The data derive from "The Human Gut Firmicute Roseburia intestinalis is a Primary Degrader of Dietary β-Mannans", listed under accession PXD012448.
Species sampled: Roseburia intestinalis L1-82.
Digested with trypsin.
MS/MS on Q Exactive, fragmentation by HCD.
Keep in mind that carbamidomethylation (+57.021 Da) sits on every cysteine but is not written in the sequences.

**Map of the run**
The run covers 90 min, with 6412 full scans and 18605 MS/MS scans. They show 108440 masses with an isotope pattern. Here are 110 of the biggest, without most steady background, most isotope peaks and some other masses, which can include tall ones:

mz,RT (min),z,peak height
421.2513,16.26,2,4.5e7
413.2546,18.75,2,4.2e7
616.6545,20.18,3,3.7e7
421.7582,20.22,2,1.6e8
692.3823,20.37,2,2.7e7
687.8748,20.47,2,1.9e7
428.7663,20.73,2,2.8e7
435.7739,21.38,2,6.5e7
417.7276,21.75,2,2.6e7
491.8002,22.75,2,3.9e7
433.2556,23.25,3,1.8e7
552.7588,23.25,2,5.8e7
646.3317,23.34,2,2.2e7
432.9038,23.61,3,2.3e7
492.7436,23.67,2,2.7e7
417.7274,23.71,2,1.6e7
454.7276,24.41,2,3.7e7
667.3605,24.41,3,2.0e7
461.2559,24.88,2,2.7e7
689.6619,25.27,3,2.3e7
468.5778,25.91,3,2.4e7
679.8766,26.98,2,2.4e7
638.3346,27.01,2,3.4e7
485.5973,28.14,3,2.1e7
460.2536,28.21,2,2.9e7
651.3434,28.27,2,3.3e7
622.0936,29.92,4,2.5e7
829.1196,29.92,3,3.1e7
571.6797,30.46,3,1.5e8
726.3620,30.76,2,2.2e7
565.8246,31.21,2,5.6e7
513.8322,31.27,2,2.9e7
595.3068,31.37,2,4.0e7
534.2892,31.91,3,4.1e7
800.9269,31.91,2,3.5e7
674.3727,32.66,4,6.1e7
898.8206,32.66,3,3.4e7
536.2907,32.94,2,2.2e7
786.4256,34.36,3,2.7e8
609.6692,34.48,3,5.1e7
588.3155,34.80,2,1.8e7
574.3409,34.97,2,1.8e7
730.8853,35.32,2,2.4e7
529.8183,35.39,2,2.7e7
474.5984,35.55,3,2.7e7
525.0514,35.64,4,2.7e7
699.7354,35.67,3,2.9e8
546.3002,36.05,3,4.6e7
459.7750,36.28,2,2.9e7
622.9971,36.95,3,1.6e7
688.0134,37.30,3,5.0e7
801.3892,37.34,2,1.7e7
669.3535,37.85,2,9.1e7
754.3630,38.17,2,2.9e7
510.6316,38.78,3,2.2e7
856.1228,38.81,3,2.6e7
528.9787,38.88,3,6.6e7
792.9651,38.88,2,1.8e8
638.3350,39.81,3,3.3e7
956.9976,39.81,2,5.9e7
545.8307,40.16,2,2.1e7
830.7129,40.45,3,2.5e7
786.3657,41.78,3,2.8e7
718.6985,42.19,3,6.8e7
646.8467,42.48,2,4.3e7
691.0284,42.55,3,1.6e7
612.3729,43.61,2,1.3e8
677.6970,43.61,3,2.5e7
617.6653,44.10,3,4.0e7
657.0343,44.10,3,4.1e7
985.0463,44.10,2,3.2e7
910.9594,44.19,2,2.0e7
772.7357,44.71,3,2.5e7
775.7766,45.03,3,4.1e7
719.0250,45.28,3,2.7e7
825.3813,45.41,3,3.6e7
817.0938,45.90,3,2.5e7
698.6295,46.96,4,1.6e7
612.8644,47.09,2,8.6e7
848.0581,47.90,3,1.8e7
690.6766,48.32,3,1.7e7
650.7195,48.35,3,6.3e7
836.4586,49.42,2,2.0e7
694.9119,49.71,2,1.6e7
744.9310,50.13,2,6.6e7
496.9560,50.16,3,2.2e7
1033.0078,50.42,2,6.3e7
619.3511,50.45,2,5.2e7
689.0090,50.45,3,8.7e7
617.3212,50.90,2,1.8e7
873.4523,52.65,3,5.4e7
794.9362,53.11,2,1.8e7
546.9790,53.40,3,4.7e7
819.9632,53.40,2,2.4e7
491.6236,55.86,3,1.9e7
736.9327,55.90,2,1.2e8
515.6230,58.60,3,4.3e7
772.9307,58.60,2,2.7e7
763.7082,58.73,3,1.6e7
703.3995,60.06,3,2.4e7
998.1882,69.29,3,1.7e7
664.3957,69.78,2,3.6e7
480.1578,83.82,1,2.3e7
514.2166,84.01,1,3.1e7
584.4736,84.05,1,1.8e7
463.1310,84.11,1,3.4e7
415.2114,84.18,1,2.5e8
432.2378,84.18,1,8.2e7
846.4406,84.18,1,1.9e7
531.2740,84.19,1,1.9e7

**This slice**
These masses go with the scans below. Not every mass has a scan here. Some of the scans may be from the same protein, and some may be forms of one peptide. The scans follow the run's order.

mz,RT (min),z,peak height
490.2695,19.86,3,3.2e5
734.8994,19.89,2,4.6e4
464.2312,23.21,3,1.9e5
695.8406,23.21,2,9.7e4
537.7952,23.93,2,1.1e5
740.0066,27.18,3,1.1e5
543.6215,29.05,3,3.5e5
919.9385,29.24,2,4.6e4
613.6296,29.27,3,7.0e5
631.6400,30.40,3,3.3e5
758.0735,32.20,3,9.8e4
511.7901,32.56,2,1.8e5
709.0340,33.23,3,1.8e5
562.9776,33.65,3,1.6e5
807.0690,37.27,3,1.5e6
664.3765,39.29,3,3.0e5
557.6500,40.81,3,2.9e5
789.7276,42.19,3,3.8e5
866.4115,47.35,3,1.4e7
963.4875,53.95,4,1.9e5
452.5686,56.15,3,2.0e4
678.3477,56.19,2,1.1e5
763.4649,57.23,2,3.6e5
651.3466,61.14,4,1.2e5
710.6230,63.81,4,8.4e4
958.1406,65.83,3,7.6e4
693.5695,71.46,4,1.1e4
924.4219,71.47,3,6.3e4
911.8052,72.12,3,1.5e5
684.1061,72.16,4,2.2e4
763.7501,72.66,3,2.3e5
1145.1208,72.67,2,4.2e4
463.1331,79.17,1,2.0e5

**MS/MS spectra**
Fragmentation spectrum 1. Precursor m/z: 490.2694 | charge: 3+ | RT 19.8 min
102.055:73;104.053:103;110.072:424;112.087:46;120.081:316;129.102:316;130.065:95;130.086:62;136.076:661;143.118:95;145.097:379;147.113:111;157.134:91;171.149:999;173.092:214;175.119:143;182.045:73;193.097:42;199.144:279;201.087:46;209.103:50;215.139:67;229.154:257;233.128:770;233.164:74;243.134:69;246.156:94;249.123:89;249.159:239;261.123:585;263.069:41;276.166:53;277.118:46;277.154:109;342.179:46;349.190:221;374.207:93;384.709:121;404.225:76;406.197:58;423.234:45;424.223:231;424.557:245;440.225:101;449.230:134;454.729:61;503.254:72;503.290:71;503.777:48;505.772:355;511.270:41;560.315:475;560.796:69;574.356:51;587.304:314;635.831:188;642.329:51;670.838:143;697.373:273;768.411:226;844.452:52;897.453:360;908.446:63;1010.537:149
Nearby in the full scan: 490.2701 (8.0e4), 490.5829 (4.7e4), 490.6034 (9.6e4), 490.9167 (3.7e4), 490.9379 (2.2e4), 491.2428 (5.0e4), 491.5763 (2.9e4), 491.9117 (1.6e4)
Sequence: VVPYIEAHGVQTR (confidence 0.99)
Explained peaks: 175.119 y1, 276.166 y2, 404.225 y3, 503.290 y4, 560.315 y5, 697.373 y6, 349.190 y6++, 768.411 y7, 384.709 y7++, 897.453 y8, 449.230 y8++, 1010.537 y9, 505.772 y9++, 587.304 y10++, 635.831 y11++, 424.223 y11+++, 199.144 b2, 440.225 y8-H2O++, 171.149 a2, 173.092 EA-CO internal, 201.087 EA internal, 209.103 AH internal, 215.139 IE-CO internal, 233.128 PY-CO internal, 243.134 IE internal, 249.159 YI-CO internal, 261.123 PY internal, 277.154 YI internal, 374.207 PYI internal, 406.197 YIE internal, 503.254 PYIE internal, 102.055 imm(E), 110.072 imm(H), 112.087 imm(R-NH3), 136.076 imm(Y), 424.557 y11+++ iso1

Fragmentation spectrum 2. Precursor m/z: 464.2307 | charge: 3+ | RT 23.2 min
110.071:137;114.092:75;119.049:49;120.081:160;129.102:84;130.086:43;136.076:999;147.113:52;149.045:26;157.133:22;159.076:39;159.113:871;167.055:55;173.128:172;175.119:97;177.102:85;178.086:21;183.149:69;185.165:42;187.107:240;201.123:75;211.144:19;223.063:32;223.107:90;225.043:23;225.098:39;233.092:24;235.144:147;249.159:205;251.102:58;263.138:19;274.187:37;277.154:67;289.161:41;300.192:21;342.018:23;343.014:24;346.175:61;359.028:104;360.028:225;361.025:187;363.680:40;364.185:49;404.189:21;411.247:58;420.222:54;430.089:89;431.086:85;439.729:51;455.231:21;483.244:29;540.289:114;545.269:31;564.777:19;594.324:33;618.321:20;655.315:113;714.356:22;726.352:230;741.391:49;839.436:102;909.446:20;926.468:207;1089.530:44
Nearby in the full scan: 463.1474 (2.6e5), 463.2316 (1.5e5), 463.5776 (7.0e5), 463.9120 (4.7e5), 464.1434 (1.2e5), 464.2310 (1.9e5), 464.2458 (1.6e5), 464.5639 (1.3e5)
Sequence: YVYSHFGYNLK (confidence 0.99)
Explained peaks: 147.113 y1, 594.324 y5, 741.391 y6, 439.729 y7++, 483.244 y8++, 564.777 y9++, 263.138 b2, 129.102 y1-H2O, 130.086 y1-NH3, 235.144 a2, 110.071 imm(H), 120.081 imm(F), 136.076 imm(Y)
Looks chimeric with: SVIYSLADEHVR [z=3] - 175.119 y1, 187.107 b2, 274.187 y2, 300.192 b3, 411.247 y3, 540.289 y4, 655.315 y5, 726.352 y6, 839.436 y7, 926.468 y8, 1089.530 y9

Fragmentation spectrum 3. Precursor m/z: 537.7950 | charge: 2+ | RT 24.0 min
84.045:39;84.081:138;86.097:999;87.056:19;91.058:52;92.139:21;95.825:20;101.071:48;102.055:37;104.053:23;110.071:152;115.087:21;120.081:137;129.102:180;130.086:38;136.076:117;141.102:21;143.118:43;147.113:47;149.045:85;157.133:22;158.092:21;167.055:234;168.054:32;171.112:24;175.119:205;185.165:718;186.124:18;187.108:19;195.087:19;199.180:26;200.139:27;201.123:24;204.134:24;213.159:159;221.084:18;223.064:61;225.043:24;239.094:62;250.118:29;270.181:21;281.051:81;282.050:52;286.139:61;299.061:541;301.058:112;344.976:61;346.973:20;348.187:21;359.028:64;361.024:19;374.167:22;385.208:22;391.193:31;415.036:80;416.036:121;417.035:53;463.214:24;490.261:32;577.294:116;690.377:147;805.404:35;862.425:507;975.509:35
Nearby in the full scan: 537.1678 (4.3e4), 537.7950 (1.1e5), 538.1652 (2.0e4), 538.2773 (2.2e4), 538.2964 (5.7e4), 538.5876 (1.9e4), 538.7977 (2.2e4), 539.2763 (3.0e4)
Sequence: VIGDLSVTDR (confidence 0.99)
Explained peaks: 175.119 y1, 391.193 y3, 490.261 y4, 577.294 y5, 690.377 y6, 805.404 y7, 862.425 y8, 975.509 y9, 213.159 b2, 270.181 b3, 385.208 b4, 158.092 y1-NH3, 374.167 y3-NH3, 185.165 a2, 143.118 IG-CO internal, 171.112 IG internal, 187.108 SV internal, 201.123 LS internal, 286.139 IGD internal, 86.097 imm(L/I)

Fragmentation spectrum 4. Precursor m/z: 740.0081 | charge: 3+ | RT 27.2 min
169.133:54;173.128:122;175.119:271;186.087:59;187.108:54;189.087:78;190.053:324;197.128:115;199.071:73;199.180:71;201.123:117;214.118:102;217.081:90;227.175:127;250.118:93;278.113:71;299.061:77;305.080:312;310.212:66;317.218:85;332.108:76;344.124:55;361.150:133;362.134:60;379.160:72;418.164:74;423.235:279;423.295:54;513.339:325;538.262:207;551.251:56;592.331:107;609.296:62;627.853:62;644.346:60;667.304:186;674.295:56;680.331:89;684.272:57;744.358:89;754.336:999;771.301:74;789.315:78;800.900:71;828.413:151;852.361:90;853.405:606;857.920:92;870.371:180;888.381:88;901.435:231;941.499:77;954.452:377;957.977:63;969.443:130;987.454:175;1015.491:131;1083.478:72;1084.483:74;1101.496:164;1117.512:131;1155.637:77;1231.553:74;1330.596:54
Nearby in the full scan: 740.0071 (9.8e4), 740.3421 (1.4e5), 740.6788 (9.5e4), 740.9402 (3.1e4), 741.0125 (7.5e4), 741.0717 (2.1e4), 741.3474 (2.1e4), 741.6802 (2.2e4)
Sequence: ESYQGHSVVNYTVSEDFTR (confidence 0.99)
Explained peaks: 175.119 y1, 423.235 y3, 538.262 y4, 667.304 y5, 754.336 y6, 853.405 y7, 954.452 y8, 1117.512 y9, 1231.553 y10, 217.081 b2, 789.315 b7, 888.381 b8, 987.454 b9, 1101.496 b10, 551.251 b10++, 199.071 b2-H2O, 362.134 b3-H2O, 684.272 b6-H2O, 771.301 b7-H2O, 870.371 b8-H2O, 969.443 b9-H2O, 1083.478 b10-H2O, 674.295 b12-H2O++, 189.087 a2, 173.128 TV-CO internal, 186.087 QG internal, 187.108 SV internal, 201.123 TV internal, 214.118 VN internal, 250.118 NY-CO internal, 278.113 NY internal, 332.108 SED internal, 361.150 SYQ-H2O internal, 379.160 SYQ internal, 1084.483 b10-H2O iso1

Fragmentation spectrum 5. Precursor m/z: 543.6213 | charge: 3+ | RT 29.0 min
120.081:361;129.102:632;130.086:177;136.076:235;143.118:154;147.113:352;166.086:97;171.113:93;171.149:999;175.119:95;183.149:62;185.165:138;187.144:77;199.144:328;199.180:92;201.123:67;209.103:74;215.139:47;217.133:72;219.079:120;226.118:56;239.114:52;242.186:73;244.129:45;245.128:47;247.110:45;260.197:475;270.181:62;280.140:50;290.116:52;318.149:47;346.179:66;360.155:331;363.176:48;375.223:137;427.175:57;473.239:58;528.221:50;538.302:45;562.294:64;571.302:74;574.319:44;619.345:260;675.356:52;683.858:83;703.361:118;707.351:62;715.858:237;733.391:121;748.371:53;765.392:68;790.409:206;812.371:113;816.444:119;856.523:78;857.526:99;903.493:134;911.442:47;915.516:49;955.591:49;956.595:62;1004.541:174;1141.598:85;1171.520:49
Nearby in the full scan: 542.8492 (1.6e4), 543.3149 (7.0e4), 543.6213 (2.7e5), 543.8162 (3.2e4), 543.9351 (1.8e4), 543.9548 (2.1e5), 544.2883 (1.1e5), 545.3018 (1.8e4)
Sequence: VVM(ox)AAHTLGNPFDLK (confidence 0.99)
Explained peaks: 147.113 y1, 260.197 y2, 375.223 y3, 619.345 y5, 733.391 y6, 790.409 y7, 903.493 y8, 1004.541 y9, 1141.598 y10, 571.302 y10++, 715.858 y13++, 765.392 y14++, 199.144 b2, 346.179 b3, 129.102 y1-H2O, 130.086 y1-NH3, 242.186 y2-H2O, 562.294 y10-H2O++, 683.858 y13-CH4SO++, 707.351 y13-NH3++, 171.149 a2, 187.144 TL-CO internal, 209.103 AH internal, 215.139 TL internal, 217.133 PF-CO internal, 219.079 M(ox)A internal, 239.114 HT internal, 245.128 PF internal, 247.110 VM(ox) internal, 280.140 AAH internal, 290.116 M(ox)AA internal, 318.149 VM(ox)A internal, 360.155 PFD internal, 427.175 M(ox)AAH internal, 473.239 PFDL internal, 120.081 imm(F)
Looks chimeric with: GLVIEAQLDK [z=2] - 171.113 b2, 270.181 b3, 574.319 y5, 703.361 y6, 816.444 y7, 915.516 y8

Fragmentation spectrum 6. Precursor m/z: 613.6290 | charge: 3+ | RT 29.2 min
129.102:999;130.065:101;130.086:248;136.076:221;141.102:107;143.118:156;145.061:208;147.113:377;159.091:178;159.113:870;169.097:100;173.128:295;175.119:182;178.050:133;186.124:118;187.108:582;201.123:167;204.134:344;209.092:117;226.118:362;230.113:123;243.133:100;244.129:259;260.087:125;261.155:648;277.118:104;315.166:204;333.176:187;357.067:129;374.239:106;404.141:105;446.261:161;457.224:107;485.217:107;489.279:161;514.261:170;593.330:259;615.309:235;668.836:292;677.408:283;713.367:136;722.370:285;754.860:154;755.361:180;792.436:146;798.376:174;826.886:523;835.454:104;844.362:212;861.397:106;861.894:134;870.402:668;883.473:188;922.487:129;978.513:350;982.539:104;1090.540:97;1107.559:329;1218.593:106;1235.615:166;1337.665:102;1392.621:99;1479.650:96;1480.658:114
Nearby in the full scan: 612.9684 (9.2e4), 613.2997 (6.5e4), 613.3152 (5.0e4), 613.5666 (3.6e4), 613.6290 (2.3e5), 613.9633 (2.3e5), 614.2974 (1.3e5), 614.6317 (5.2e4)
Sequence: VSGSGDTQEWDRFLNK (confidence 0.99)
Explained peaks: 147.113 y1, 261.155 y2, 374.239 y3, 677.408 y5, 792.436 y6, 978.513 y7, 1107.559 y8, 1235.615 y9, 668.836 y10++, 754.860 y12++, 798.376 y13++, 826.886 y14++, 870.402 y15++, 187.108 b2, 244.129 b3, 129.102 y1-H2O, 130.086 y1-NH3, 1090.540 y8-NH3, 1218.593 y9-NH3, 861.397 y15-H2O++, 861.894 y15-NH3++, 169.097 b2-H2O, 226.118 b3-H2O, 159.113 a2, 145.061 SG internal, 230.113 TQ internal, 260.087 SGD internal, 159.091 imm(W), 755.361 y12++ iso1
Looks chimeric with: M(ox)SHISTGGGASLEFLEGK [z=3] - 204.134 y2, 333.176 y3, 446.261 y4, 485.217 b4, 593.330 y5, 722.370 y6, 835.454 y7, 844.362 b9, 922.487 y8

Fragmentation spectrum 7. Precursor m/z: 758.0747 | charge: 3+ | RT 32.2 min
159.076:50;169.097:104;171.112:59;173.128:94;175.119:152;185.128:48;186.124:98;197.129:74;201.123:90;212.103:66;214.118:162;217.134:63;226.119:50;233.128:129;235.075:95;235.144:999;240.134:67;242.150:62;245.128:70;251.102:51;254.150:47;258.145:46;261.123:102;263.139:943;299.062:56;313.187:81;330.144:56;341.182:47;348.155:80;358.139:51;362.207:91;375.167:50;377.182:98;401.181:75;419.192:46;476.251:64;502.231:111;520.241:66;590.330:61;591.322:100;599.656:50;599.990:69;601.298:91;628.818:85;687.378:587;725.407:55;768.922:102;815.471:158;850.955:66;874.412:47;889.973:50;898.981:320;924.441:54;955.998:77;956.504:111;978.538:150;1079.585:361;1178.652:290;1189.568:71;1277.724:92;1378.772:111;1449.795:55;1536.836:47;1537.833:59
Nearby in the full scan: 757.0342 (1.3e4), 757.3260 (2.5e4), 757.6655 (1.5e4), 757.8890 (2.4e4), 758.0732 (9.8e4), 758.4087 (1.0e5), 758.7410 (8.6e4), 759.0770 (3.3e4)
Sequence: VYVNPYSATVVTYKPGSALSR (confidence 0.99)
Explained peaks: 175.119 y1, 590.330 y6, 687.378 y7, 815.471 y8, 978.538 y9, 1079.585 y10, 1178.652 y11, 1277.724 y12, 1378.772 y13, 1449.795 y14, 725.407 y14++, 1536.836 y15, 768.922 y15++, 898.981 y17++, 955.998 y18++, 263.139 b2, 362.207 b3, 476.251 b4, 889.973 y17-H2O++, 245.128 b2-H2O, 235.144 a2, 159.076 SA internal, 173.128 TV-CO internal, 185.128 AL internal, 186.124 VN-CO internal, 201.123 TV internal, 212.103 NP internal, 214.118 VN internal, 233.128 PY-CO internal, 251.102 YS internal, 261.123 PY internal, 330.144 PYS-H2O internal, 348.155 PYS internal, 375.167 NPY internal, 377.182 YVN internal, 419.192 PYSA internal, 520.241 PYSAT internal, 956.504 y18++ iso1, 1537.833 y15 iso1

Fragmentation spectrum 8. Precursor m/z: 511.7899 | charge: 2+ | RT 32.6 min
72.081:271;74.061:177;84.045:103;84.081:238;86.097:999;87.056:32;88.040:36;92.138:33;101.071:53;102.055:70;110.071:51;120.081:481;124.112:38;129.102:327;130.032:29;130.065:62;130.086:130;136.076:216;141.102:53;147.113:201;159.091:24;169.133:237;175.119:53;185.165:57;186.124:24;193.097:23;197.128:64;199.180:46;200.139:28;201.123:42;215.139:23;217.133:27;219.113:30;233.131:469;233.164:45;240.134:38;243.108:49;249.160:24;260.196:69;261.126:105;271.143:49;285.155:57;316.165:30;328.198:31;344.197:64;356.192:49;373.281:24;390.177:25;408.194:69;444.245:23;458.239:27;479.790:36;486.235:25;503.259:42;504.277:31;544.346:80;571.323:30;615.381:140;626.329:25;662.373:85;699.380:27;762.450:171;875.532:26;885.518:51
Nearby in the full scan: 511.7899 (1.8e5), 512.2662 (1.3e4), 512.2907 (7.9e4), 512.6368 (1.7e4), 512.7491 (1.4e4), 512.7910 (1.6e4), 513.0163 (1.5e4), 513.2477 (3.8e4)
Sequence: M(ox)LFAGNLIK (confidence 0.99)
Explained peaks: 147.113 y1, 260.196 y2, 373.281 y3, 544.346 y5, 615.381 y6, 762.450 y7, 875.532 y8, 261.126 b2, 408.194 b3, 129.102 y1-H2O, 130.086 y1-NH3, 197.128 b2-CH4SO, 344.197 b3-CH4SO, 699.380 b7-CH4SO, 233.131 a2, 479.790 precursor-CH4SO++, 219.113 FA internal, 243.108 AGN internal, 285.155 GNL internal, 356.192 AGNL internal, 390.177 FAGN internal, 84.081 imm(K-NH3), 86.097 imm(L/I), 87.056 imm(N), 120.081 imm(F)

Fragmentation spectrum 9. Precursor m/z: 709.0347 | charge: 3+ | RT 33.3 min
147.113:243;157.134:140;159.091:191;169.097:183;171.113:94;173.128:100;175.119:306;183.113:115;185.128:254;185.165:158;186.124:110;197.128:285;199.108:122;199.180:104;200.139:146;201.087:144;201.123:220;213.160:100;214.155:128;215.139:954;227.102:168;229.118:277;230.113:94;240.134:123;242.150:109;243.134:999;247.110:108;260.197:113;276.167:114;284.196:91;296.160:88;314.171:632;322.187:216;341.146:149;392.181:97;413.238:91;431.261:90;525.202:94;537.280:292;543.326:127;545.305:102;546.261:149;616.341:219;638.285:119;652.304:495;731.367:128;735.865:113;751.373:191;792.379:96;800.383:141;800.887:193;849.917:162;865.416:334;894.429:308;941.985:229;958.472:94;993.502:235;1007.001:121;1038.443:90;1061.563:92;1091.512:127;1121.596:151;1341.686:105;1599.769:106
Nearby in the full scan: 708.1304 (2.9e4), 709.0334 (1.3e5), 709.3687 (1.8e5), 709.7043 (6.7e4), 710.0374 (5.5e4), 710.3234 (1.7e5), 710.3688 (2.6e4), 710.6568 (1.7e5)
Sequence: IEALVEEGYKVYDANGNLK (confidence 0.99)
Explained peaks: 147.113 y1, 260.197 y2, 431.261 y4, 545.305 y5, 616.341 y6, 731.367 y7, 894.429 y8, 993.502 y9, 1121.596 y10, 1341.686 y12, 735.865 y13++, 1599.769 y14, 800.383 y14++, 849.917 y15++, 941.985 y17++, 243.134 b2, 314.171 b3, 296.160 b3-H2O, 215.139 a2, 157.134 AL-CO internal, 185.128 AL internal, 185.165 LV-CO internal, 201.087 EA internal, 201.123 VE-CO internal, 213.160 LV internal, 229.118 VE internal, 284.196 ALV internal, 413.238 EALV internal, 800.887 y14++ iso1

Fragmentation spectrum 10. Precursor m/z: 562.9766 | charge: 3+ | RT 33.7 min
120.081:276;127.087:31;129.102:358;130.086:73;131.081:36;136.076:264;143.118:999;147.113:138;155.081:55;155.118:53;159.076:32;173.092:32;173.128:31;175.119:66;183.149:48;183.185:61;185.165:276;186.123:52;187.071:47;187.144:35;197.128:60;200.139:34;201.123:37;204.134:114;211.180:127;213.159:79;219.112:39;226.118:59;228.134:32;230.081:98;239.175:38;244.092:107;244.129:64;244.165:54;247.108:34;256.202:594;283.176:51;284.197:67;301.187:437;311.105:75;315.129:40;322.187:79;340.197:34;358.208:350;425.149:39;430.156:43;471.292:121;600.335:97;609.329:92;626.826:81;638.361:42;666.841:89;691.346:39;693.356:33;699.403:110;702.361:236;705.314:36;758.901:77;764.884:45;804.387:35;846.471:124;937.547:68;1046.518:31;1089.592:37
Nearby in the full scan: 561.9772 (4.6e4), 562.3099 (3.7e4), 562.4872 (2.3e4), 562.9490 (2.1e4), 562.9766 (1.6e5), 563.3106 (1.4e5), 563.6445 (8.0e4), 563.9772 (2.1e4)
Sequence: LVYM(ox)NLSVLHSLPGK (confidence 0.90)
Explained peaks: 147.113 y1, 204.134 y2, 301.187 y3, 638.361 y6, 937.547 y9, 213.159 b2, 129.102 y1-H2O, 130.086 y1-NH3, 186.123 y2-H2O, 283.176 y3-H2O, 358.208 b3-H2O, 185.165 a2, 425.149 YM(ox)N internal, 136.076 imm(Y)

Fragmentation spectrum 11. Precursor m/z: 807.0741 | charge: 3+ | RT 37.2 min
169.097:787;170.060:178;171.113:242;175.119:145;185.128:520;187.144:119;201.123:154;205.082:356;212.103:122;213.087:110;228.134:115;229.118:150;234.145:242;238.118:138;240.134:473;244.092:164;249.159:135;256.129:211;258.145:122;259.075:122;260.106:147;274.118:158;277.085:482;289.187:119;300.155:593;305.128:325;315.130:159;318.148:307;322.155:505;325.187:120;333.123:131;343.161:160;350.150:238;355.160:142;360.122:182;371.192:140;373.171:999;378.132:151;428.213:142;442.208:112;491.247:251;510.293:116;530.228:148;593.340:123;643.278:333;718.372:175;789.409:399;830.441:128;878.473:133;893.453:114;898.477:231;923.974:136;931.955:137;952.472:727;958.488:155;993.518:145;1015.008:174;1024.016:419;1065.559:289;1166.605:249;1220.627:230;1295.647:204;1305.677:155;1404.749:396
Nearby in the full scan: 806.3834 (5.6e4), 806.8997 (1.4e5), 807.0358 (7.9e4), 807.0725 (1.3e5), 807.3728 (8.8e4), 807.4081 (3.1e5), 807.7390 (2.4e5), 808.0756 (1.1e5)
Sequence: DLAAEAAVNPNTMQKAFTELER (confidence 0.45); else none of these (confidence 0.55)
Explained peaks: 175.119 y1, 229.118 b2, 300.155 b3, 371.192 b4, 952.472 b10, 201.123 a2

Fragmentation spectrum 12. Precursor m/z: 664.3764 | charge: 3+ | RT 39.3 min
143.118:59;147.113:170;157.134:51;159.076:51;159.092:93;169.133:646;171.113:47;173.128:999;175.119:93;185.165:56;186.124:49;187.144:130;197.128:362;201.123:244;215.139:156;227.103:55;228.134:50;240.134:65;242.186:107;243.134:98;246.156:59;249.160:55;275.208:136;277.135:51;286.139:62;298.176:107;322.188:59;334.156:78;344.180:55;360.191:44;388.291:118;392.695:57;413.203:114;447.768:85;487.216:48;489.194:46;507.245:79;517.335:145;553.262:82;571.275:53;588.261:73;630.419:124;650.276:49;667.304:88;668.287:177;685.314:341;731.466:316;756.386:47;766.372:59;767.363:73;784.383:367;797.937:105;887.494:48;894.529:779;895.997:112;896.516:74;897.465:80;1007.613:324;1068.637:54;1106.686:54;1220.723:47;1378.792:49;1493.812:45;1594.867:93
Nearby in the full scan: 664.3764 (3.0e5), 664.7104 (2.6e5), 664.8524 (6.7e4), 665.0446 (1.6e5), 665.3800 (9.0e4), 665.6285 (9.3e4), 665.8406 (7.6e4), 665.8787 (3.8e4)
Sequence: SIPVTDGTNVIYTIELKK (confidence 0.99)
Explained peaks: 147.113 y1, 275.208 y2, 388.291 y3, 517.335 y4, 630.419 y5, 731.466 y6, 894.529 y7, 447.768 y7++, 1007.613 y8, 1106.686 y9, 1220.723 y10, 1378.792 y12, 1493.812 y13, 1594.867 y14, 797.937 y14++, 895.997 y16++, 201.123 b2, 298.176 b3, 173.128 a2, 159.076 GT internal, 169.133 PV-CO internal, 187.144 TI-CO internal, 197.128 PV internal, 215.139 TI internal, 242.186 LK internal, 243.134 IE internal, 344.180 TIE internal, 413.203 PVTD internal, 507.245 YTIE internal, 571.275 PVTDGT internal

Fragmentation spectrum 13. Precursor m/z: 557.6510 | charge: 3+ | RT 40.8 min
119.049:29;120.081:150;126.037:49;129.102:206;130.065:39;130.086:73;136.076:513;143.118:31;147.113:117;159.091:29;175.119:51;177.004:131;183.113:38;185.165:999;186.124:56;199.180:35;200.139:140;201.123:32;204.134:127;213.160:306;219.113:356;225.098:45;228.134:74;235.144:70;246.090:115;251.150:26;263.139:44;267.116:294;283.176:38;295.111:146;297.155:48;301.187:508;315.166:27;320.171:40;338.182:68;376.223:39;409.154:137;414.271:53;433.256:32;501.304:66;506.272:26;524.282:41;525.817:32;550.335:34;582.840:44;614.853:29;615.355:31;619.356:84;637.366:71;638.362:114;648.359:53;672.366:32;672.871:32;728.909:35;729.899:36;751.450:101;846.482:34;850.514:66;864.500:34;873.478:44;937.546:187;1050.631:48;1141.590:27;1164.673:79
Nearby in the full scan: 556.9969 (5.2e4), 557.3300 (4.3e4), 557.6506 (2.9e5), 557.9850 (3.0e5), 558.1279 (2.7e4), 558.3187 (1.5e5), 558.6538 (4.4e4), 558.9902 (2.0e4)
Against scan 10, the neutral mass is about 15.98 Da lighter. The peaks in common include scan 10's b2, y1, y2, y3, y6 and y9.
Sequence: LVYMNLSVLHSLPGK (confidence 0.99)
Explained peaks: 147.113 y1, 204.134 y2, 301.187 y3, 414.271 y4, 501.304 y5, 638.362 y6, 751.450 y7, 850.514 y8, 937.546 y9, 1050.631 y10, 525.817 y10++, 1164.673 y11, 582.840 y11++, 648.359 y12++, 729.899 y13++, 213.160 b2, 376.223 b3, 129.102 y1-H2O, 130.086 y1-NH3, 186.124 y2-H2O, 283.176 y3-H2O, 185.165 a2, 183.113 LS-H2O internal, 200.139 NL-CO internal, 201.123 LS internal, 225.098 HS internal, 228.134 NL internal, 235.144 VY-CO internal, 246.090 MN internal, 251.150 LH internal, 263.139 VY internal, 267.116 YM-CO internal, 295.111 YM internal, 297.155 NLS-H2O internal, 315.166 NLS internal, 320.171 LHS-H2O internal, 338.182 LHS internal, 409.154 YMN internal, 136.076 imm(Y)

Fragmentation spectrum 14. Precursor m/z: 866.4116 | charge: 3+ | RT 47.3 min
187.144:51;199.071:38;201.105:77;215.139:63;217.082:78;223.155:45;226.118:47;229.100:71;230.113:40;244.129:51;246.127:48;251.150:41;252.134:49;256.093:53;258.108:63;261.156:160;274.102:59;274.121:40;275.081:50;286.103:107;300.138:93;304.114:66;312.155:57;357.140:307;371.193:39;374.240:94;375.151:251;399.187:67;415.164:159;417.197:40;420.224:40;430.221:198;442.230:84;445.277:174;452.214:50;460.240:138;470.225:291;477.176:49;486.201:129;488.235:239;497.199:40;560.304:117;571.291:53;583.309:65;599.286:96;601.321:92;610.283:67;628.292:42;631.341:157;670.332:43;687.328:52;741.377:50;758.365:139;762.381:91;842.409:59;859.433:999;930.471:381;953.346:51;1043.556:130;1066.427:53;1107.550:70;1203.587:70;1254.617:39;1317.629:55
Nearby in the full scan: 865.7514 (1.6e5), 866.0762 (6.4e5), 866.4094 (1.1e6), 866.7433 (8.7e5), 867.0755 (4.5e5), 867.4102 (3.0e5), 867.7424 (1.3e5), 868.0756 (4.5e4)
Sequence: no reliable match
Seems to contain ions of: ASDTIISAASCTTNCLAPMADALNK [z=3] - 261.156 y2, 274.102 b3, 374.240 y3, 375.151 b4, 445.277 y4, 488.235 b5, 560.304 y5, 601.321 b6, 631.341 y6, 762.381 y7, 859.433 y8, 930.471 y9, 1043.556 y10, 1203.587 y11, 1317.629 y12

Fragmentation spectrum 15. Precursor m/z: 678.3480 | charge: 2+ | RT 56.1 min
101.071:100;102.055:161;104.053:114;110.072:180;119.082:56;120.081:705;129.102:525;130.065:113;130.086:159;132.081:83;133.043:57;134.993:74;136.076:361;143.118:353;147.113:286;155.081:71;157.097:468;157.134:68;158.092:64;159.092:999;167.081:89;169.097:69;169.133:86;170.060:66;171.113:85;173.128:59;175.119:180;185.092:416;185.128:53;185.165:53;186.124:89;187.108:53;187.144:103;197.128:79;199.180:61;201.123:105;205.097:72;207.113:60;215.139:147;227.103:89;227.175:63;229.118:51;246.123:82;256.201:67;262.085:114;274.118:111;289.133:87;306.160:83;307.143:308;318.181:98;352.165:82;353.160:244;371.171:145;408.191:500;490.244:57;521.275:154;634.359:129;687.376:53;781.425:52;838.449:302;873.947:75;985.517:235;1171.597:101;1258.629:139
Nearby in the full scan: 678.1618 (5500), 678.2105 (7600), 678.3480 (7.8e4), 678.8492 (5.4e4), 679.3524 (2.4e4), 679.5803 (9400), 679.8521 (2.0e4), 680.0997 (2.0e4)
Sequence: PSWFGFLITCK (confidence 0.99)
Explained peaks: 147.113 y1, 307.143 y2, 408.191 y3, 521.275 y4, 634.359 y5, 781.425 y6, 838.449 y7, 985.517 y8, 1171.597 y9, 1258.629 y10, 185.092 b2, 371.171 b3, 129.102 y1-H2O, 130.086 y1-NH3, 289.133 y2-H2O, 167.081 b2-H2O, 353.160 b3-H2O, 157.097 a2, 187.144 IT-CO internal, 197.128 IT-H2O internal, 199.180 LI-CO internal, 205.097 FG internal, 215.139 IT internal, 227.175 LI internal, 246.123 SW-CO internal, 262.085 TC internal, 274.118 SW internal, 318.181 GFL internal, 352.165 FGF internal, 120.081 imm(F), 133.043 imm(C(cam)), 159.092 imm(W)

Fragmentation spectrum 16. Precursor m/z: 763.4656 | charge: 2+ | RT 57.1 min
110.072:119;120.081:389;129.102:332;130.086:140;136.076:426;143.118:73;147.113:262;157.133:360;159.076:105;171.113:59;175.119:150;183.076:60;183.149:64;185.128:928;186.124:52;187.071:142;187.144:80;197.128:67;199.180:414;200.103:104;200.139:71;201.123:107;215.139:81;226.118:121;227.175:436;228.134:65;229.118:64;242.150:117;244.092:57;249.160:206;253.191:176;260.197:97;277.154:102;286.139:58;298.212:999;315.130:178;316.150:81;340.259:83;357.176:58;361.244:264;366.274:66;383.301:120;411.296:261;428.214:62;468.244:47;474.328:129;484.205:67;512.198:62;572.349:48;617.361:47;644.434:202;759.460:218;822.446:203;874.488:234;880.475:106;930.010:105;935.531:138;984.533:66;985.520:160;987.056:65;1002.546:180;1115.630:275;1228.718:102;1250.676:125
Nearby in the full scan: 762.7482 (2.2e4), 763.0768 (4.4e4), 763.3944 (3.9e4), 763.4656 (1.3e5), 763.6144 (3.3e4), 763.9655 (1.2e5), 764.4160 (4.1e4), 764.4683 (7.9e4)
Sequence: not identified

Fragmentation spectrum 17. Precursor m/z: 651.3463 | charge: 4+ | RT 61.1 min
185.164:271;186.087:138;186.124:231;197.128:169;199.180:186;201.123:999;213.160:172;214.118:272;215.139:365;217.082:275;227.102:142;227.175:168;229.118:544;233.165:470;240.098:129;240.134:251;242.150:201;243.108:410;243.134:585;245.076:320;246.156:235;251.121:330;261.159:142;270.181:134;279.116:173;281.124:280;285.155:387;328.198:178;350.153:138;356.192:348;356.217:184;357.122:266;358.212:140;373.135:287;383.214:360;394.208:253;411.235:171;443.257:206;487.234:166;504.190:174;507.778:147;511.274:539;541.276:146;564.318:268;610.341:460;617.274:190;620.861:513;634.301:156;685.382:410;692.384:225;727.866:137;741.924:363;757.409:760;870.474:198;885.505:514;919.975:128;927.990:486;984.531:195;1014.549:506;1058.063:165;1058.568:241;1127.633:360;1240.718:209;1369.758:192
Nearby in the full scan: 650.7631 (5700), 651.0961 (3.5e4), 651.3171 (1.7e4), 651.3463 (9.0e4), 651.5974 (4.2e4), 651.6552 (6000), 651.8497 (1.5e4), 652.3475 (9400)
Sequence: no reliable match

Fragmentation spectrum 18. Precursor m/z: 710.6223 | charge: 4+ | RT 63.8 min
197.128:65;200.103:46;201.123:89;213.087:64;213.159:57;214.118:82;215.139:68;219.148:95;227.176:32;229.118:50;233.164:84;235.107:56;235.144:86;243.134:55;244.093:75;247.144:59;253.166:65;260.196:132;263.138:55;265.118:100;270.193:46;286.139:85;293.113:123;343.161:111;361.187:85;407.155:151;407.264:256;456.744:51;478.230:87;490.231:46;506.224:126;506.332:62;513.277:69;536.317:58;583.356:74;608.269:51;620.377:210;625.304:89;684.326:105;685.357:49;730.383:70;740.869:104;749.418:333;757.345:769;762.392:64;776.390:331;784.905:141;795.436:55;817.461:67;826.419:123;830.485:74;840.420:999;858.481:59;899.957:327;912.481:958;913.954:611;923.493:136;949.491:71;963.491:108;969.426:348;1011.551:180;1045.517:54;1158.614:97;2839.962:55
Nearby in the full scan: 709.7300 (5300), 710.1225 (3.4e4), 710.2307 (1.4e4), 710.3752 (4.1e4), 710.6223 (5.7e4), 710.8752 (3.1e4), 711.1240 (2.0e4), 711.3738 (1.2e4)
Sequence: LRENEDPDIREIAQFVYENVFLK selected as M+2 (confidence 0.99)
Explained peaks: 260.196 y2, 407.264 y3, 506.332 y4, 620.377 y5, 749.418 y6, 912.481 y7, 456.744 y7++, 1011.551 y8, 1158.614 y9, 270.193 b2, 513.277 b4, 757.345 b6, 969.426 b8, 684.326 b11++, 740.869 b12++, 776.390 b13++, 840.420 b14++, 913.954 b15++, 963.491 b16++, 253.166 b2-NH3, 200.103 AQ internal, 201.123 DI-CO internal, 213.087 DP internal, 214.118 NV internal, 215.139 EI-CO internal, 219.148 FV-CO internal, 229.118 DI internal, 235.144 VY-CO internal, 243.134 EI internal, 244.093 EN internal, 247.144 FV internal, 263.138 VY internal, 265.118 YE-CO internal, 293.113 YE internal, 343.161 ENV internal, 361.187 NVF internal, 407.155 YEN internal, 490.231 ENVF internal, 506.224 VYEN internal

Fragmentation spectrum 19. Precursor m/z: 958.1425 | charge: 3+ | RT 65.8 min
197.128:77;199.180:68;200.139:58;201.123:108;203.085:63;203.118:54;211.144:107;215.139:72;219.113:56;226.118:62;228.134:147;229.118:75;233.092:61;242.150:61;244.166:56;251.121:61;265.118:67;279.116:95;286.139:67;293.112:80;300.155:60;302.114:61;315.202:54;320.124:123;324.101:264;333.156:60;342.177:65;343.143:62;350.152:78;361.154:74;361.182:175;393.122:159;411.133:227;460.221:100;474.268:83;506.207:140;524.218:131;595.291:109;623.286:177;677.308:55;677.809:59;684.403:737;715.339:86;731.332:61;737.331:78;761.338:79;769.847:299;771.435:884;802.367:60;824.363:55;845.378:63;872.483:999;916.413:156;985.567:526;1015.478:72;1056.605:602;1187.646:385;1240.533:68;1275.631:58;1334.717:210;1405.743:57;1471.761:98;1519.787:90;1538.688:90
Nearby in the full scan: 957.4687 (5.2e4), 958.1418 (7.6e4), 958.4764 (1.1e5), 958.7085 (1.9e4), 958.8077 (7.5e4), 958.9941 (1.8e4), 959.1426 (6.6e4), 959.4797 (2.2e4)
Sequence: YCSLVNSGSSANLNAFMALTSPLLGER (confidence 0.99)
Explained peaks: 361.182 y3, 474.268 y4, 684.403 y6, 771.435 y7, 872.483 y8, 985.567 y9, 1056.605 y10, 1187.646 y11, 1334.717 y12, 1405.743 y13, 1519.787 y14, 324.101 b2, 411.133 b3, 524.218 b4, 623.286 b5, 737.331 b6, 824.363 b7, 1240.533 b12, 1538.688 b15, 393.122 b3-H2O, 506.207 b4-H2O, 595.291 a5, 197.128 LT-H2O internal, 200.139 NL-CO internal, 201.123 SL internal, 203.085 MA internal, 211.144 PL internal, 215.139 LT internal, 219.113 AF internal, 228.134 NL internal, 251.121 FM-CO internal, 279.116 FM internal, 286.139 TSP internal, 300.155 LGE internal, 333.156 NAF internal, 342.177 NLN internal, 343.143 CSL-H2O internal, 350.152 AFM internal, 361.154 CSL internal, 460.221 CSLV internal

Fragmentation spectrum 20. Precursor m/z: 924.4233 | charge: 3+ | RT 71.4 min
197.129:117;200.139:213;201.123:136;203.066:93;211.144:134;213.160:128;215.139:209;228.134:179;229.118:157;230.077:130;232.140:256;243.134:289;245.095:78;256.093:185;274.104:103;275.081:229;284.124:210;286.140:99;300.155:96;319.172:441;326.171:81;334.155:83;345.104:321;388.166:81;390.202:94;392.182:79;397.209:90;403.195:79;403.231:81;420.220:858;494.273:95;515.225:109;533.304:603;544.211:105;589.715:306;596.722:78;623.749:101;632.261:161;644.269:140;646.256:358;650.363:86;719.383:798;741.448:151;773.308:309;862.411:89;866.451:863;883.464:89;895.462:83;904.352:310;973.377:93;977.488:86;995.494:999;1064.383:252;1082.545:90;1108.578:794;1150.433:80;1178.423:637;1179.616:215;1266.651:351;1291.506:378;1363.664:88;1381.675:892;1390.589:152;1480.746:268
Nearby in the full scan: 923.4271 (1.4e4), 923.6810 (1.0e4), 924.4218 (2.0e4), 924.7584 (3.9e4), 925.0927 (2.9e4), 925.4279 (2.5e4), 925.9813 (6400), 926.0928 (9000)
Sequence: VYDHEEMCNLVDSALEFWLTSGR (confidence 0.99)
Explained peaks: 232.140 y2, 319.172 y3, 420.220 y4, 533.304 y5, 719.383 y6, 866.451 y7, 995.494 y8, 1108.578 y9, 1179.616 y10, 1266.651 y11, 1381.675 y12, 1480.746 y13, 515.225 b4, 644.269 b5, 773.308 b6, 904.352 b7, 1064.383 b8, 1178.423 b9, 589.715 b9++, 1291.506 b10, 646.256 b10++, 1390.589 b11, 403.195 y4-NH3, 977.488 y8-H2O, 1363.664 y12-H2O, 1150.433 a9, 197.129 LT-H2O internal, 200.139 NL-CO internal, 203.066 DS internal, 213.160 LV internal, 215.139 LT internal, 228.134 NL internal, 243.134 LE internal, 256.093 DSA-H2O internal, 274.104 DSA internal, 275.081 CN internal, 334.155 FW internal, 388.166 CNL internal, 390.202 LEF internal

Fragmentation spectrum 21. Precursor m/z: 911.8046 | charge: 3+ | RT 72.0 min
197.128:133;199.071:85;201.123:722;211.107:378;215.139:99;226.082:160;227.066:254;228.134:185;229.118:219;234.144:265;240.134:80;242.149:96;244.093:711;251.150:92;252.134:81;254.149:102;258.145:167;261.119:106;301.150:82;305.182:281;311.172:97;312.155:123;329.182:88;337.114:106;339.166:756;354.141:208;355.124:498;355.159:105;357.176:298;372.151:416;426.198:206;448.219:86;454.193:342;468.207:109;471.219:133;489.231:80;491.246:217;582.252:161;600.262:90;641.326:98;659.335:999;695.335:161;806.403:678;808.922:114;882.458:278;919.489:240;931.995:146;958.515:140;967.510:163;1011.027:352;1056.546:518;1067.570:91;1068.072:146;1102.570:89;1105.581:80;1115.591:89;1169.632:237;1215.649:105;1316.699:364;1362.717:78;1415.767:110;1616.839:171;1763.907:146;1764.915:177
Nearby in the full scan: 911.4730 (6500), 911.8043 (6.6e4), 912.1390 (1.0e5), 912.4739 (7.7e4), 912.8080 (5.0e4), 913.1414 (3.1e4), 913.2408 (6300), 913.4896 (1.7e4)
Sequence: EVQDQLSAVFSNVFLHIFPAGEASK (confidence 0.99)
Explained peaks: 234.144 y2, 305.182 y3, 491.246 y5, 659.335 y7, 806.403 y8, 919.489 y9, 1056.546 y10, 1169.632 y11, 1316.699 y12, 1415.767 y13, 1616.839 y15, 808.922 y15++, 1763.907 y16, 882.458 y16++, 931.995 y17++, 967.510 y18++, 1011.027 y19++, 1067.570 y20++, 229.118 b2, 357.176 b3, 600.262 b5, 641.326 y7-H2O, 211.107 b2-H2O, 339.166 b3-H2O, 454.193 b4-H2O, 582.252 b5-H2O, 695.335 b6-H2O, 201.123 a2, 329.182 a3, 228.134 VQ internal, 240.134 SAV-H2O internal, 242.149 QL internal, 244.093 QD internal, 251.150 LH internal, 258.145 SAV internal, 301.150 SNV internal, 355.159 PAGE internal, 372.151 QDQ internal, 426.198 PAGEA internal, 448.219 VFSN internal, 471.219 VQDQ internal, 1068.072 y20++ iso1, 1764.915 y16 iso1

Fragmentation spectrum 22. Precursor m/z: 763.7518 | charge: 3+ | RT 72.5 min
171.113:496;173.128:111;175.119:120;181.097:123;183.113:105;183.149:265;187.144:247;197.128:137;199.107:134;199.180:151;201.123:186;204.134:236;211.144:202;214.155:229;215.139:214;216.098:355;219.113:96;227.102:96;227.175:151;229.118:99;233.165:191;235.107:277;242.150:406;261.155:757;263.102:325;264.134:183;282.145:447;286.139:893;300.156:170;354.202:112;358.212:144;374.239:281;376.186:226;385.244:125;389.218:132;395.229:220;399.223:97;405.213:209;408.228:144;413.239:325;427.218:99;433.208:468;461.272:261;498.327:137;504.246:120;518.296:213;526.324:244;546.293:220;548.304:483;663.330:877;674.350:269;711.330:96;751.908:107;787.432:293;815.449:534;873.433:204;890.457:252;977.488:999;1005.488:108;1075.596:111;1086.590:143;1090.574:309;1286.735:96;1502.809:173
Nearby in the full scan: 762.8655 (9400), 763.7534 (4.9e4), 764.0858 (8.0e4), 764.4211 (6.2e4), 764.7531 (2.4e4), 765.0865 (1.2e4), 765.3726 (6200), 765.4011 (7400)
Sequence: GIDFIQIPTTLLSQVDSSIGGK (confidence 0.99)
Explained peaks: 204.134 y2, 261.155 y3, 374.239 y4, 461.272 y5, 548.304 y6, 663.330 y7, 890.457 y9, 977.488 y10, 1090.574 y11, 1502.809 y15, 751.908 y15++, 171.113 b2, 286.139 b3, 433.208 b4, 546.293 b5, 674.350 b6, 787.432 b7, 1086.590 b10, 873.433 y9-NH3, 405.213 a4, 518.296 a5, 173.128 LS-CO internal, 181.097 PT-H2O internal, 183.113 LS-H2O internal, 183.149 IP-CO internal, 187.144 TL-CO internal, 197.128 TL-H2O internal, 199.107 PT internal, 199.180 LL-CO internal, 201.123 LS internal, 211.144 IP internal, 214.155 IQ-CO internal, 215.139 TL internal, 216.098 SQ internal, 227.175 LL internal, 229.118 ID internal, 235.107 DF-CO internal, 242.150 IQ internal, 263.102 DF internal, 282.145 PTT-H2O internal, 300.156 PTT internal, 376.186 IDF internal, 389.218 FIQ internal, 413.239 IPTT internal, 504.246 DFIQ internal, 526.324 PTTLL internal

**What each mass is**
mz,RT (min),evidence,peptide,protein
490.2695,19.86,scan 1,VVPYIEAHGVQTR,colD
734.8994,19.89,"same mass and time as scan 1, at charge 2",VVPYIEAHGVQTR,colD
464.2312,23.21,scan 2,YVYSHFGYNLK,colD
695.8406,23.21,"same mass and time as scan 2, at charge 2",YVYSHFGYNLK,colD
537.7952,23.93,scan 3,VIGDLSVTDR,colD
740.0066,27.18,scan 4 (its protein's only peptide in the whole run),ESYQGHSVVNYTVSEDFTR,glf (rests on one peptide)
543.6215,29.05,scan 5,VVM(ox)AAHTLGNPFDLK,colD
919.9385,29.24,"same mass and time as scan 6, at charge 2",VSGSGDTQEWDRFLNK,Subtilin biosynthesis sensor protein SpaK (C7G5Z9)
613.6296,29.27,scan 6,VSGSGDTQEWDRFLNK,Subtilin biosynthesis sensor protein SpaK (C7G5Z9)
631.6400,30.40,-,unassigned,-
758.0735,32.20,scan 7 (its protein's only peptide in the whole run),VYVNPYSATVVTYKPGSALSR,Bacterial group 2 Ig-like protein (C7GC79) (rests on one peptide)
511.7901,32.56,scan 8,M(ox)LFAGNLIK,colD
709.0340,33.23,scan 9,IEALVEEGYKVYDANGNLK,Subtilin biosynthesis sensor protein SpaK (C7G5Z9)
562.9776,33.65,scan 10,LVYM(ox)NLSVLHSLPGK,aroB
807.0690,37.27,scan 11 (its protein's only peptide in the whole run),DLAAEAAVNPNTMQKAFTELER (only a guess),"Transcriptional regulator, GntR family (C7G813), if the peptide is right (rests on one peptide)"
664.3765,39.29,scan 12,SIPVTDGTNVIYTIELKK,aroB
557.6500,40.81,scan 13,LVYMNLSVLHSLPGK,aroB
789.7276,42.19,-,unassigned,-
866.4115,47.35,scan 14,unassigned,-
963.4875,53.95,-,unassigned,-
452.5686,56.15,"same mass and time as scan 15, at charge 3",PSWFGFLITCK,colD
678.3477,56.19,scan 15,PSWFGFLITCK,colD
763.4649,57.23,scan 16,unassigned,-
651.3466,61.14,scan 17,unassigned,-
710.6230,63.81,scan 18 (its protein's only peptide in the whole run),LRENEDPDIREIAQFVYENVFLK selected as M+2,glf (rests on one peptide)
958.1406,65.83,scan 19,YCSLVNSGSSANLNAFMALTSPLLGER,colD
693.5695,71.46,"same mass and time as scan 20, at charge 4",VYDHEEMCNLVDSALEFWLTSGR,colD
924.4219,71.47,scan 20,VYDHEEMCNLVDSALEFWLTSGR,colD
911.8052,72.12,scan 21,EVQDQLSAVFSNVFLHIFPAGEASK,aroB
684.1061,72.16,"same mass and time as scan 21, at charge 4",EVQDQLSAVFSNVFLHIFPAGEASK,aroB
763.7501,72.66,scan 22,GIDFIQIPTTLLSQVDSSIGGK,aroB
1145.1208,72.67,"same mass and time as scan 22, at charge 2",GIDFIQIPTTLLSQVDSSIGGK,aroB
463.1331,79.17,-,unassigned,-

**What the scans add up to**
- Scans 1, 2, 3, 5, 8, 15, 19 and 20: 8 peptides of DegT/DnrJ/EryC1/StrS aminotransferase family protein (colD, C7G9D8). These scans cover residues 44-66, 83-109, 165-179, 288-298, 350-360, 368-389 and 405-414 of its 446 residues.
- Scans 4 and 18: 2 peptides of UDP-galactopyranose mutase (glf, A0AAQ2UHA2). These scans cover residues 133-155 and 274-292 of its 387 residues.
- Scans 6 and 9: 2 peptides of Subtilin biosynthesis sensor protein SpaK (ROSINTL182_05308, C7G5Z9). These scans cover residues 107-125 and 175-190 of its 190 residues.
- Scans 10, 12, 13, 21 and 22: 4 peptides of 3-dehydroquinate synthase (aroB, C7GEB2). These scans cover residues 11-28, 63-87, 132-153 and 173-187 of its 371 residues.